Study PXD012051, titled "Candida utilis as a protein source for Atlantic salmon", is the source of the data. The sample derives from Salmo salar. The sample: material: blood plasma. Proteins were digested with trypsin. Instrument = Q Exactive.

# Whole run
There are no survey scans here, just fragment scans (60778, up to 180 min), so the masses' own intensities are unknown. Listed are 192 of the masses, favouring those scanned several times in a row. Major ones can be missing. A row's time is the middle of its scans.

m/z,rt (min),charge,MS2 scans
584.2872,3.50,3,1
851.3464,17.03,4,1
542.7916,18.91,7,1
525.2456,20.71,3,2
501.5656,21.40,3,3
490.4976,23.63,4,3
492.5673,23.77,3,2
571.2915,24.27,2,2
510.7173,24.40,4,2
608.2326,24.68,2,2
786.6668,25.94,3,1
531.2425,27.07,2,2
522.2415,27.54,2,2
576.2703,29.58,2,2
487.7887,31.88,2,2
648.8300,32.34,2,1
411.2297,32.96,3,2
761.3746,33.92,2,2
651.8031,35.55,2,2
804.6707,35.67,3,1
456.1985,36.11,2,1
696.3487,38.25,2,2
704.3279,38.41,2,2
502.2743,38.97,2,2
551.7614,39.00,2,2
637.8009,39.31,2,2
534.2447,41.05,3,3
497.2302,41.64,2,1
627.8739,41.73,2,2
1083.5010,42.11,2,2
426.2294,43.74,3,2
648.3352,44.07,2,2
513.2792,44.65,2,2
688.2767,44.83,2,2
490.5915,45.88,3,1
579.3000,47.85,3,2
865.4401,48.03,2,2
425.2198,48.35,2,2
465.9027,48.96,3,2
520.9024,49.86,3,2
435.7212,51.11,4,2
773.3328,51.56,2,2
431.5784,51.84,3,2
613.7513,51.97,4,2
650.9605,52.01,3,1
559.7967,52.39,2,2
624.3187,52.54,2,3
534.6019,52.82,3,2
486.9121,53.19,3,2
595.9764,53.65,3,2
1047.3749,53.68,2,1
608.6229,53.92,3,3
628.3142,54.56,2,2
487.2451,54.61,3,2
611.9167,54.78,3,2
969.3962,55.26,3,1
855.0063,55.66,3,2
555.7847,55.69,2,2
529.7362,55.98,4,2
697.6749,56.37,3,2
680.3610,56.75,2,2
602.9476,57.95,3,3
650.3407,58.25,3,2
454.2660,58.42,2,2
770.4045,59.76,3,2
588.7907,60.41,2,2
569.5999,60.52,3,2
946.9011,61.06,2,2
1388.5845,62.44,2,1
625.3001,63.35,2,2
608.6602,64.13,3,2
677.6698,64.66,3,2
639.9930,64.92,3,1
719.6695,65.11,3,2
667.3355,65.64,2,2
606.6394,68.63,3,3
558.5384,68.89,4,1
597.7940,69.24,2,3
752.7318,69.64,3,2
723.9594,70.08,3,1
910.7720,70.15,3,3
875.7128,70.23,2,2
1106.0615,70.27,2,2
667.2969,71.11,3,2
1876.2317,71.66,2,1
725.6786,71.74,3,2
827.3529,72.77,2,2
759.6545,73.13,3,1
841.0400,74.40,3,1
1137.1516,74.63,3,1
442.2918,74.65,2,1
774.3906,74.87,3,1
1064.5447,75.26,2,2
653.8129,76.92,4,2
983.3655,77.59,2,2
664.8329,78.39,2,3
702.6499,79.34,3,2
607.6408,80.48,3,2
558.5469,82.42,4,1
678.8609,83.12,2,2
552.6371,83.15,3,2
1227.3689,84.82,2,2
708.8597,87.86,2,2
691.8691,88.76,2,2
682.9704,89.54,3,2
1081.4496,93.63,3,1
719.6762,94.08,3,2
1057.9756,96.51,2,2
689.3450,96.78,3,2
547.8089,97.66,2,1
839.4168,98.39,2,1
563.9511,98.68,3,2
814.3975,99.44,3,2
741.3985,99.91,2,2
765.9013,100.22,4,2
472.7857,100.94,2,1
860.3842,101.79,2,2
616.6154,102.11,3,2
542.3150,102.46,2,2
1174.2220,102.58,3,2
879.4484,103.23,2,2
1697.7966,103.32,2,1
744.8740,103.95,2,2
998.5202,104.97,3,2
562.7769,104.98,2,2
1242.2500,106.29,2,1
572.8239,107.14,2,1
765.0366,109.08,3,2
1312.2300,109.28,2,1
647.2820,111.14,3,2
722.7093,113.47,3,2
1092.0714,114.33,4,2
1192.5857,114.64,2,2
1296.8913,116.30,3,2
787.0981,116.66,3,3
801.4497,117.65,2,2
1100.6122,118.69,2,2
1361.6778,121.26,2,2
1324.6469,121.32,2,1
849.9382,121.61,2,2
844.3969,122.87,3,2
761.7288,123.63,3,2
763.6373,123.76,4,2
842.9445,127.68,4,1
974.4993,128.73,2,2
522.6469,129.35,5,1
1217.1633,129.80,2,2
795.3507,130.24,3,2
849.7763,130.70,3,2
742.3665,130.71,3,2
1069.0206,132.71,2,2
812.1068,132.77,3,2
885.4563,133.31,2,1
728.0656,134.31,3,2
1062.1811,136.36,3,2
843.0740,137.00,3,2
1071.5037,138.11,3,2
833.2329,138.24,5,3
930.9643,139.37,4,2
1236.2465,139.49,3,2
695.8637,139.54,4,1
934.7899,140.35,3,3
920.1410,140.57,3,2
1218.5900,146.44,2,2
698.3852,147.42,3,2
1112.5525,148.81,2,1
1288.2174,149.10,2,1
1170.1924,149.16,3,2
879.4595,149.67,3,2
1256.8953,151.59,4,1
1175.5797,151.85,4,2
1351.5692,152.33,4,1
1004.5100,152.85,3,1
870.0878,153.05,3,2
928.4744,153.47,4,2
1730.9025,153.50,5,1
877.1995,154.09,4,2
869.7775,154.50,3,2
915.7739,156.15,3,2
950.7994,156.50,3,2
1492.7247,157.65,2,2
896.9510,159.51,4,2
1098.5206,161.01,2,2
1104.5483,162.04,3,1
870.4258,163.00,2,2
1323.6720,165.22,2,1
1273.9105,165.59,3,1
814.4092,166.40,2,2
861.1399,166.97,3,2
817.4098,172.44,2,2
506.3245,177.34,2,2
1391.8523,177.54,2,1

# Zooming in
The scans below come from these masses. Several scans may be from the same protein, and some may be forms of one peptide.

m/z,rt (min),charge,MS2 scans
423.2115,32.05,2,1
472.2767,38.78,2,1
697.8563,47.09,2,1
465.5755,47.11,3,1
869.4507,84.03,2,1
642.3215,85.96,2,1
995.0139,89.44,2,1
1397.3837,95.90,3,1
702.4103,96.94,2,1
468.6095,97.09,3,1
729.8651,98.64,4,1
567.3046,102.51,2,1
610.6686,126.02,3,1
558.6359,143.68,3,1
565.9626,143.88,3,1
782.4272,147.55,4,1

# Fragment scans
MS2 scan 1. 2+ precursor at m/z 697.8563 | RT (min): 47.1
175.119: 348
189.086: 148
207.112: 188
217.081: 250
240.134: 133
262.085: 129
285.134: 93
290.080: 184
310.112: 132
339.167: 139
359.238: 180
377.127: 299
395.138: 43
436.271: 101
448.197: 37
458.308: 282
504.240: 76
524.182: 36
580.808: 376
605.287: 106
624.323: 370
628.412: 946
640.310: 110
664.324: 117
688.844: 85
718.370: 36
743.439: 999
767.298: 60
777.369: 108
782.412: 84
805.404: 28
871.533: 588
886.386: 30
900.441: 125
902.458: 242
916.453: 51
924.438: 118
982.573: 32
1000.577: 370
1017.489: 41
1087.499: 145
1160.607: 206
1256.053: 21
Assignments:
y1 +R	175.119
y3 +LA	359.238
y4 +V	458.308
y6 +GI	628.412
y7 +D	743.439
y8 +K	871.533
y8^2	436.271
y9 +E	1000.577
y10 +C[Carbamidomethyl]	1160.607
y10^2	580.808
y11^2 +S	624.323
b3 +FSC[Carbamidomethyl]	395.138
b4 +E	524.182
b6 +KD	767.298
y9-H2O	982.573
b3-H2O	377.127
a2	207.112
int(C[Carbamidomethyl]E-CO)	262.085
int(C[Carbamidomethyl]E)	290.080
Suggested sequence: FSC[Carbamidomethyl]EKDGIVLAR
Conf.: secure
Protein: Alpha-2-macroglobulin isoform X1 (LOC106612540, A0ABM3FAX4)

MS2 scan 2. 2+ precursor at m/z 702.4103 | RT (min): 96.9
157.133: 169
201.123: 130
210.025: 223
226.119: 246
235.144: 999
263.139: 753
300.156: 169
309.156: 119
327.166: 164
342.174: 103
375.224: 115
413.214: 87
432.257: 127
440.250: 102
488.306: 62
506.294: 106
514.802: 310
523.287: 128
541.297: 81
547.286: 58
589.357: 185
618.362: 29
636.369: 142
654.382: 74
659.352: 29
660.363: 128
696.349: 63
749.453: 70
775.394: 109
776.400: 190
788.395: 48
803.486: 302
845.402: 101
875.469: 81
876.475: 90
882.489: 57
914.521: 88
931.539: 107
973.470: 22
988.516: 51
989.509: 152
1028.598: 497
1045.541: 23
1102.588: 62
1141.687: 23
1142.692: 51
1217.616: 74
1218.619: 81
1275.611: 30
Assignments:
y3 +LDK	375.224
y4 +I	488.306
y5 +T	589.357
y7 +TI	803.486
y8 +Q	931.539
y9 +P	1028.598
y9^2	514.802
y10 +L	1141.687
b2 +VY	263.139
b10	1142.692
y8-NH3	914.521
y9-NH3^2	506.294
a2	235.144
int(PQ)	226.119
int(PQT-H2O)	309.156
int(PQT)	327.166
int(LPQT)	440.250
int(PQTIT)	541.297
int(PQTITI)	654.382
Suggested sequence: VYLPQTITILDK
Conf.: secure
Protein: Alpha-2-macroglobulin isoform X1 (LOC106612540, A0ABM3FAX4)

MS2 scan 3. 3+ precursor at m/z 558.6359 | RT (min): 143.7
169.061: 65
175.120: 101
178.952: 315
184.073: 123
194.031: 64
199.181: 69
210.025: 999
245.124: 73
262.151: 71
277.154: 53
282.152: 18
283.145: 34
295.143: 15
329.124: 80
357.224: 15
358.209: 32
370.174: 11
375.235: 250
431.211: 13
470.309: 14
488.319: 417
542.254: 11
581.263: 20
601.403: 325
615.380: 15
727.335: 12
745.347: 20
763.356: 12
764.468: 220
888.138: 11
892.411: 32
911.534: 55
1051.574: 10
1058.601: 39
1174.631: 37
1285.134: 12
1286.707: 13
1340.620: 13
Assignments:
y1 +R	175.120
y2 +S	262.151
y3 +I	375.235
y4 +I	488.319
y5 +L	601.403
y6 +Y	764.468
y7 +F	911.534
y8 +F	1058.601
y10 +LD	1286.707
b7	763.356
y2-NH3	245.124
y3-H2O	357.224
y3-NH3	358.209
y4-H2O	470.309
b2-NH3	169.061
b4-H2O	370.174
b7-H2O	745.347
b8-H2O	892.411
int(YL)	277.154
int(FF)	295.143
int(TTLD)	431.211
Suggested sequence: GQTTLDFFYLIISR
Conf.: secure
Protein: Alpha-2-macroglobulin isoform X1 (LOC106612540, A0ABM3FAX4)

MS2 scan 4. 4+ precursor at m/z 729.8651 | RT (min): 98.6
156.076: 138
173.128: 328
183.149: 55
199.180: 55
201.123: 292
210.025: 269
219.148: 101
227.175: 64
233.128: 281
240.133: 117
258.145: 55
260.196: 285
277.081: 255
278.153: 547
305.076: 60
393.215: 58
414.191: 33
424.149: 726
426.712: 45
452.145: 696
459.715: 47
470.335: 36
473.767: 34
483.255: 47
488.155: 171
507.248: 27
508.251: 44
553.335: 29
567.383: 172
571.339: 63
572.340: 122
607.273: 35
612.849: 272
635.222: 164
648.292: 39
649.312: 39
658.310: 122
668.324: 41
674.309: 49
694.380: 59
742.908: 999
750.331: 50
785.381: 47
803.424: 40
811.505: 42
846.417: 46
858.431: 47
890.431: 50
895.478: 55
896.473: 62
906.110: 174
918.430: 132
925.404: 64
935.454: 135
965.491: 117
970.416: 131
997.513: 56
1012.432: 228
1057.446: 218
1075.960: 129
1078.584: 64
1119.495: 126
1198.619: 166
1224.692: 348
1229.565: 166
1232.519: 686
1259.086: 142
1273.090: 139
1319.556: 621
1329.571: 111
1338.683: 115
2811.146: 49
Assignments:
y2 +IK	260.196
y4 +PI	470.335
y5 +P	567.383
y7 +PF	811.505
y10 +PC[Carbamidomethyl]R	1224.692
y10^2	612.849
y11^2 +Y	694.380
y12^2 +P	742.908
y22^3	906.110
b2 +LS	201.123
b3 +G	258.145
b3-H2O	240.133
a2	173.128
int(PC[Carbamidomethyl]R)	414.191
int(PC[Carbamidomethyl]RPF)	658.310
int(PYPC[Carbamidomethyl]R)	674.309
Suggested sequence: LSGYSYRVEDFDPYPC[Carbamidomethyl]RPFPPIIK
Conf.: probable
Protein: Alpha-2-macroglobulin isoform X1 (LOC106612540, A0ABM3FAX4)

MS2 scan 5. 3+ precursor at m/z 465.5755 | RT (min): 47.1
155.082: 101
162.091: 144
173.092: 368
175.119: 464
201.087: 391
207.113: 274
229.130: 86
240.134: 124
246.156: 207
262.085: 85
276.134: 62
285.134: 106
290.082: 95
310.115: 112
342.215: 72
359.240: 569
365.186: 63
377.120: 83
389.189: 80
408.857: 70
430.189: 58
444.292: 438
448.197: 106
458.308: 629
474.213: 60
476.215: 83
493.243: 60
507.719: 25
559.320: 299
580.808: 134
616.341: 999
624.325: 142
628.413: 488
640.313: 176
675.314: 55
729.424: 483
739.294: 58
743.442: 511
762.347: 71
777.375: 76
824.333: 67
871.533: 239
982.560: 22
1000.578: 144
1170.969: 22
Same neutral mass as scan 1, at another charge and at about the same time. Shared peaks include that scan's y3, y4, y6, y7, y8, y9, y10^2 and y11^2.
Assignments:
y1 +R	175.119
y2 +A	246.156
y3 +L	359.240
y4 +V	458.308
y6 +GI	628.413
y7 +D	743.442
y8 +K	871.533
y9 +E	1000.578
y10^2 +C[Carbamidomethyl]	580.808
y11^2 +S	624.325
y2-NH3	229.130
y3-NH3	342.215
y9-H2O	982.560
a2	207.113
int(C[Carbamidomethyl]E-CO)	262.085
int(C[Carbamidomethyl]E)	290.082
Suggested sequence: FSC[Carbamidomethyl]EKDGIVLAR
Conf.: secure
Protein: Alpha-2-macroglobulin isoform X1 (LOC106612540, A0ABM3FAX4)

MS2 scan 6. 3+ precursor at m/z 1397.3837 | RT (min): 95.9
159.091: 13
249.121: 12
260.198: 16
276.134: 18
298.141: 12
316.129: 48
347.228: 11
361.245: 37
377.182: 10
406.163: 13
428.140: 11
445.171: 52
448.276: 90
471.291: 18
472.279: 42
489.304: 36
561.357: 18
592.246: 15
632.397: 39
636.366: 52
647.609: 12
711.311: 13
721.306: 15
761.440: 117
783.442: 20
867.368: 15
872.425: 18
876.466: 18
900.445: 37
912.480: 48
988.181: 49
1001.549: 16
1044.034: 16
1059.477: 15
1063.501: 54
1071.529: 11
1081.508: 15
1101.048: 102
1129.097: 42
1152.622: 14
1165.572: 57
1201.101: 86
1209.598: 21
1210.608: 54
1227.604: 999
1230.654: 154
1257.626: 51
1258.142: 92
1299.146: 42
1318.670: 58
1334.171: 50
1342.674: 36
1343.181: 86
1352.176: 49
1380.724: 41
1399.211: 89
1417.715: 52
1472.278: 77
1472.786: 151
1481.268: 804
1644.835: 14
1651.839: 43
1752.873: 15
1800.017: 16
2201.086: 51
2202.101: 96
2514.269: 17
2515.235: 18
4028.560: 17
Assignments:
y30^2	1644.835
b19	2201.086
b19^2	1101.048
y12-H2O	1210.608
b19+i	2202.101
Suggested sequence: VNQGELM[Oxidation]LSLQRMPELTPFAQVVVYTVLPDGEAVADSR via the M+1 peak
Conf.: uncertain
Protein: Alpha-2-macroglobulin isoform X1 (LOC106612540, A0ABM3FAX4), if the peptide is right

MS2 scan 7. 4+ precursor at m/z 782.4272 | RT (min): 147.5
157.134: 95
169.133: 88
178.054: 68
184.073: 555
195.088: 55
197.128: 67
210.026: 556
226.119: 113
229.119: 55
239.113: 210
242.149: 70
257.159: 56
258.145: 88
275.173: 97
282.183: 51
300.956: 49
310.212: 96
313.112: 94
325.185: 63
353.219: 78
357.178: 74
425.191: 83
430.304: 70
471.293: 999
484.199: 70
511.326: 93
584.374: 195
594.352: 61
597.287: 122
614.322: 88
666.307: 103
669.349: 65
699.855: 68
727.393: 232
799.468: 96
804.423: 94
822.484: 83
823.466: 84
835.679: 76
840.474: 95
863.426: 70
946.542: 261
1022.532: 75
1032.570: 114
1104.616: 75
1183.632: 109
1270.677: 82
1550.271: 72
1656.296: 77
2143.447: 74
Assignments:
y2 +QK	275.173
y4 +PV	471.293
y5 +L	584.374
y7 +SQ	799.468
y8 +F	946.542
y18^2	1022.532
b6	614.322
b7 +L	727.393
b8 +L	840.474
y2-H2O	257.159
y2-NH3	258.145
b6-NH3	597.287
b8-H2O	822.484
b8-NH3	823.466
a2	157.134
int(PV-CO)	169.133
int(PV)	197.128
int(QP)	226.119
int(ID)	229.119
int(LQ)	242.149
int(LPV)	310.212
int(PVQ)	325.185
int(IDQ)	357.178
Suggested sequence: AIDQSVLLLQPEQELSLDSVFSQLPVQK via the M+2 peak
Conf.: probable
Protein: Alpha-2-macroglobulin isoform X1 (LOC106612540, A0ABM3FAX4)

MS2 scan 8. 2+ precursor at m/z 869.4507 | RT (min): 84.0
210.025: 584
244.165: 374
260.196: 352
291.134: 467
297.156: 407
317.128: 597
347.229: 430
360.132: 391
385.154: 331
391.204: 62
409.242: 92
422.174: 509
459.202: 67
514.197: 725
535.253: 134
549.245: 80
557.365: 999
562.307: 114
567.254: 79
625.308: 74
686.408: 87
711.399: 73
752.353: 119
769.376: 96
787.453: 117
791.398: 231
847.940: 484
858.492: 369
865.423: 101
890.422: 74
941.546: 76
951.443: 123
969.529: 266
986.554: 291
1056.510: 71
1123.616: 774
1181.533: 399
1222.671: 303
Assignments:
y2 +LK	260.196
y3 +S	347.229
y5 +PL	557.365
y6 +E	686.408
y7 +T	787.453
y8 +A	858.492
y9 +Q	986.554
y10 +H	1123.616
y10^2	562.307
y11 +V	1222.671
y13^2 +AQ	711.399
y14^2 +C[Carbamidomethyl]	791.398
b2 +[Carbamyl]-LC[Carbamidomethyl]	317.128
b6	752.353
b8 +QA	951.443
b10 +TE	1181.533
y9-NH3	969.529
int(C[Carbamidomethyl]AQ)	360.132
int(C[Carbamidomethyl]AQV)	459.202
Suggested sequence: [Carbamyl]-LC[Carbamidomethyl]AQVHQATEPLSLK
Conf.: favoured
Protein: Alpha-2-macroglobulin isoform X1 (LOC106612540, A0ABM3FAX4), if the peptide is right

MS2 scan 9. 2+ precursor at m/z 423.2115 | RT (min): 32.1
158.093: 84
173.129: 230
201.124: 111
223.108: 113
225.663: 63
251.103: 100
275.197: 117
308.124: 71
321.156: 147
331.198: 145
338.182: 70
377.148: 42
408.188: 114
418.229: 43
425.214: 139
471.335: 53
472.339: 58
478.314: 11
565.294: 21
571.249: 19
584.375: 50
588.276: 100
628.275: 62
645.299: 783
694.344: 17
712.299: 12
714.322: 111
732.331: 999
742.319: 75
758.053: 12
Assignments:
y2 +YR	338.182
y3 +S	425.214
y4 +Y	588.276
y5 +G	645.299
y6 +S	732.331
b2 +LS	201.124
y1-NH3	158.093
y2-NH3	321.156
y3-NH3	408.188
y4-NH3	571.249
y5-NH3	628.275
y6-H2O	714.322
a2	173.129
int(YS-CO)	223.108
int(YS)	251.103
int(SGY)	308.124
Suggested sequence: LSGYSYR
Conf.: secure
Protein: Alpha-2-macroglobulin isoform X1 (LOC106612540, A0ABM3FAX4)

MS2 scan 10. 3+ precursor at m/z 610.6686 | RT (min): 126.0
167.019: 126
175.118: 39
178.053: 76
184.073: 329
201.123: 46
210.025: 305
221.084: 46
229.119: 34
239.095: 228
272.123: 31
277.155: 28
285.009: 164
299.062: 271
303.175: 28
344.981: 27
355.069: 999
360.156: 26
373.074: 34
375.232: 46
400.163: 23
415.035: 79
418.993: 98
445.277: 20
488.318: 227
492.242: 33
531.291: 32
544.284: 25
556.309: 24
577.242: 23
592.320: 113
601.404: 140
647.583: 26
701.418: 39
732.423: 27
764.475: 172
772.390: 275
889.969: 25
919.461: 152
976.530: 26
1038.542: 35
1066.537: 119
Against scan 3, the neutral mass is about 156.10 Da heavier. Shared peaks include that scan's y1, y3, y4, y5 and y6. Moved by the same mass: that scan's b7 to 919.461 (b8 here).
Assignments:
y1 +R	175.118
y3 +IS	375.232
y4 +I	488.318
y5 +L	601.404
y6 +Y	764.475
b5	544.284
b7 +LD	772.390
b8 +F	919.461
b9 +F	1066.537
Suggested sequence: RGQTTLDFFYLIISR
Conf.: secure
Protein: Alpha-2-macroglobulin isoform X1 (LOC106612540, A0ABM3FAX4)

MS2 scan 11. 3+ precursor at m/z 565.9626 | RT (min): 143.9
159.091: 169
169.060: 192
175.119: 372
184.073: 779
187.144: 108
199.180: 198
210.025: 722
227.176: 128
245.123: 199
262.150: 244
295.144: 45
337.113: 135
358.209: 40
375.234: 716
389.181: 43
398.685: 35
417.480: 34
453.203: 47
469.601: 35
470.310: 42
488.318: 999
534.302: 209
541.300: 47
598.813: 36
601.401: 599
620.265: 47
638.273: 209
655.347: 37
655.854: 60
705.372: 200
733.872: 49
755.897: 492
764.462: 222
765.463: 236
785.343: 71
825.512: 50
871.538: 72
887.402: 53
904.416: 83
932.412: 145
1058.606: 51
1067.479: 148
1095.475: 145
Against scan 3, this peptide measures about 21.98 Da heavier. The peaks in common include scan 3's y1, y2, y3, y4, y5, y6 and y8. Moved by the same mass: scan 3's b7 to 785.343.
Assignments:
y1 +R	175.119
y2 +S	262.150
y3 +I	375.234
y4 +I	488.318
y5 +L	601.401
y6 +Y	764.462
y8 +FF	1058.606
y11^2 +TLD[Cation:Na]	705.372
y12^2 +T	755.897
b6	638.273
b7 +F	785.343
b8 +F	932.412
b9 +Y	1095.475
y2-NH3	245.123
y3-NH3	358.209
y4-H2O	470.310
b2-NH3	169.060
b6-H2O	620.265
a8	904.416
a9	1067.479
int(LI-CO)	199.180
int(LI)	227.176
int(FF)	295.144
Suggested sequence: GQTTLDFFYLIISR plus a sodium ion in place of a proton (+21.982 Da), site not determined
Conf.: probable
Protein: Alpha-2-macroglobulin isoform X1 (LOC106612540, A0ABM3FAX4)

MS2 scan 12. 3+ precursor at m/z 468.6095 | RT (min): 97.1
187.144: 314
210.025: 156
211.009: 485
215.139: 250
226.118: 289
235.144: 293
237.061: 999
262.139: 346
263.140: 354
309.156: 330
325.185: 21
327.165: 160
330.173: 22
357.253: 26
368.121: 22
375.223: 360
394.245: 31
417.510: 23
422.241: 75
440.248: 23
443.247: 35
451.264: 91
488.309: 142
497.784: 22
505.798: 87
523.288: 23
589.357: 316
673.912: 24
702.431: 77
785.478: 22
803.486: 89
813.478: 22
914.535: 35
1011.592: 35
Same neutral mass as scan 2, in a different charge state and at about the same time. Recurring here: that scan's b2, y3, y4, y5 and y7.
Assignments:
y2 +DK	262.139
y3 +L	375.223
y4 +I	488.309
y5 +T	589.357
y6 +I	702.431
y7 +T	803.486
b2 +VY	263.140
y7-H2O	785.478
y8-NH3	914.535
y9-H2O^2	505.798
b9-H2O	1011.592
a2	235.144
int(PQT-H2O)	309.156
int(PQT)	327.165
int(LPQT)	440.248
int(TILD)	443.247
Suggested sequence: VYLPQTITILDK
Conf.: secure
Protein: Alpha-2-macroglobulin isoform X1 (LOC106612540, A0ABM3FAX4)

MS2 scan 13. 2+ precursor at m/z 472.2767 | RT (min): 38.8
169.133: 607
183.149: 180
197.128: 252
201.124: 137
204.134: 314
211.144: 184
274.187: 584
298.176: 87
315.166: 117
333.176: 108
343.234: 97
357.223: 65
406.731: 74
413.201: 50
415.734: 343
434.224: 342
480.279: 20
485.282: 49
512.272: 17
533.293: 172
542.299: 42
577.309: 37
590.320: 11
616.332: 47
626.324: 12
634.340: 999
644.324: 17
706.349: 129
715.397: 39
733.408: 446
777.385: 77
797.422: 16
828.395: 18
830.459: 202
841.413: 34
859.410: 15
Assignments:
y2 +GK	204.134
y3 +E	333.176
y4 +T	434.224
y5 +V	533.293
y6 +T	634.340
y7 +V	733.408
y8 +P	830.459
y8^2	415.734
b2 +LP	211.144
y3-H2O	315.166
y6-H2O	616.332
y7-H2O	715.397
y8-H2O^2	406.731
a2	183.149
int(PV-CO)	169.133
int(PV)	197.128
int(VT)	201.124
int(PVT)	298.176
Suggested sequence: LPVTVTEGK
Conf.: secure
Protein: Alpha-2-macroglobulin isoform X1 (LOC106612540, A0ABM3FAX4)

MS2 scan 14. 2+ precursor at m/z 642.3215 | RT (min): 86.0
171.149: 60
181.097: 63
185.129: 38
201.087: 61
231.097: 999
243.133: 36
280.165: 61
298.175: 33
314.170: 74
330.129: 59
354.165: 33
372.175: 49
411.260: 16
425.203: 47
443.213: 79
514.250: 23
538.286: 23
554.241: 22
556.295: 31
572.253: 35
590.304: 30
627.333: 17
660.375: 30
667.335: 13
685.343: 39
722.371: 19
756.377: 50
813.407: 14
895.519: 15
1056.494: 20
Assignments:
y2 +PD	231.097
b2 +LA	185.129
b3 +E	314.170
b4 +E	443.213
b5 +L	556.295
b6 +E	685.343
b7 +A	756.377
b4-H2O	425.203
b5-H2O	538.286
b6-H2O	667.335
int(AE)	201.087
int(EL)	243.133
int(PTV-H2O)	280.165
int(PTV)	298.175
int(AEE)	330.129
int(EEL-H2O)	354.165
int(EEL)	372.175
Suggested sequence: LAEELEAPTVPD
Conf.: secure
Protein: Alpha-2-macroglobulin isoform X1 (LOC106612540, A0ABM3FAX4)

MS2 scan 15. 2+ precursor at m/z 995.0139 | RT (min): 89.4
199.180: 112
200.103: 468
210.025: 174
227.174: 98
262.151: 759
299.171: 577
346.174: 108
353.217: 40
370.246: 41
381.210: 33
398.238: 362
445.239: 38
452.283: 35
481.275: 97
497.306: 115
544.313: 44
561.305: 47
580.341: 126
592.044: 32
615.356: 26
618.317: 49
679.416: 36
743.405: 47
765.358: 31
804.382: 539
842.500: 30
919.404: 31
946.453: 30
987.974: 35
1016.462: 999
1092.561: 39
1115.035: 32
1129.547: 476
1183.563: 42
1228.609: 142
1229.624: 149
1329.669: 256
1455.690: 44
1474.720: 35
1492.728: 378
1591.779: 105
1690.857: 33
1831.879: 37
Assignments:
y2 +SR	262.151
y6	618.317
y8 +GE	804.382
y9 +D	919.404
y10 +P	1016.462
y11 +L	1129.547
y12 +V	1228.609
y13 +T	1329.669
y14 +Y	1492.728
y15 +V	1591.779
y16 +V	1690.857
b2 +AQ	200.103
b3 +V	299.171
b4 +V	398.238
b5 +V	497.306
y14-H2O	1474.720
b4-NH3	381.210
b7-H2O	743.405
a4	370.246
Suggested sequence: AQVVVYTVLPDGEAVADSR
Conf.: secure
Protein: Alpha-2-macroglobulin isoform X1 (LOC106612540, A0ABM3FAX4)

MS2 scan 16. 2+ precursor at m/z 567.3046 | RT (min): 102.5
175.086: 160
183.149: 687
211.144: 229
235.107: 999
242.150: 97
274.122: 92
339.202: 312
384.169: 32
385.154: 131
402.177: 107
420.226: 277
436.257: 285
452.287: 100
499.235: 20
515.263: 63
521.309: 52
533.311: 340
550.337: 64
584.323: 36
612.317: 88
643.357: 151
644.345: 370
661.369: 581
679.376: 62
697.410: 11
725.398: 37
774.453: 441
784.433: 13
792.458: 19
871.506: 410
Assignments:
y3 +C[Carbamidomethyl]LK	420.226
y4 +L	533.311
y5 +Q	661.369
y6 +I	774.453
y7 +P	871.506
y7^2	436.257
y5-NH3	644.345
a2	235.107
int(PI-CO)	183.149
int(PI)	211.144
int(IQ)	242.150
int(LC[Carbamidomethyl])	274.122
int(PIQ)	339.202
int(QLC[Carbamidomethyl])	402.177
int(PIQL)	452.287
int(IQLC[Carbamidomethyl])	515.263
int(PIQLC[Carbamidomethyl])	612.317
int(PIQLC[Carbamidomethyl]L)	725.398
Suggested sequence: DFPIQLC[Carbamidomethyl]LK
Conf.: secure
Protein: Alpha-2-macroglobulin isoform X1 (LOC106612540, A0ABM3FAX4)

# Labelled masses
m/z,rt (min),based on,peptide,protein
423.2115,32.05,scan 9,LSGYSYR,Alpha-2-macroglobulin isoform X1 (A0ABM3FAX4)
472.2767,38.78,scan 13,LPVTVTEGK,Alpha-2-macroglobulin isoform X1 (A0ABM3FAX4)
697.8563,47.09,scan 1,FSC[Carbamidomethyl]EKDGIVLAR,Alpha-2-macroglobulin isoform X1 (A0ABM3FAX4)
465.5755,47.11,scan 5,FSC[Carbamidomethyl]EKDGIVLAR,Alpha-2-macroglobulin isoform X1 (A0ABM3FAX4)
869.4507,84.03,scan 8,[Carbamyl]-LC[Carbamidomethyl]AQVHQATEPLSLK (uncertain),"Alpha-2-macroglobulin isoform X1 (A0ABM3FAX4), if the peptide is right"
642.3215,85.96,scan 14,LAEELEAPTVPD,Alpha-2-macroglobulin isoform X1 (A0ABM3FAX4)
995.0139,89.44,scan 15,AQVVVYTVLPDGEAVADSR,Alpha-2-macroglobulin isoform X1 (A0ABM3FAX4)
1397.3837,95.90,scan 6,VNQGELM[Oxidation]LSLQRMPELTPFAQVVVYTVLPDGEAVADSR via the M+1 peak (uncertain),"Alpha-2-macroglobulin isoform X1 (A0ABM3FAX4), if the peptide is right"
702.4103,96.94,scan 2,VYLPQTITILDK,Alpha-2-macroglobulin isoform X1 (A0ABM3FAX4)
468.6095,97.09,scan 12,VYLPQTITILDK,Alpha-2-macroglobulin isoform X1 (A0ABM3FAX4)
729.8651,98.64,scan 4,LSGYSYRVEDFDPYPC[Carbamidomethyl]RPFPPIIK,Alpha-2-macroglobulin isoform X1 (A0ABM3FAX4)
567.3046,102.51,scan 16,DFPIQLC[Carbamidomethyl]LK,Alpha-2-macroglobulin isoform X1 (A0ABM3FAX4)
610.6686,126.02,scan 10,RGQTTLDFFYLIISR,Alpha-2-macroglobulin isoform X1 (A0ABM3FAX4)
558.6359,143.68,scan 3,GQTTLDFFYLIISR,Alpha-2-macroglobulin isoform X1 (A0ABM3FAX4)
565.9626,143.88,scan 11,"GQTTLDFFYLIISR and a sodium ion in place of a proton (+21.982 Da), position not fixed by the fragments",Alpha-2-macroglobulin isoform X1 (A0ABM3FAX4)
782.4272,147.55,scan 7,AIDQSVLLLQPEQELSLDSVFSQLPVQK via the M+2 peak,Alpha-2-macroglobulin isoform X1 (A0ABM3FAX4)

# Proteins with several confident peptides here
- Scans 1, 2, 3, 4, 5, 7, 9, 10, 11, 12, 13, 14, 15 and 16: 11 peptides of Alpha-2-macroglobulin isoform X1 (LOC106612540, A0ABM3FAX4). These scans cover residues 237-248, 473-484, 494-508, 517-525, 545-572, 606-657 and 670-681 of its 1496 residues. Scans 6 and 8 may belong here too.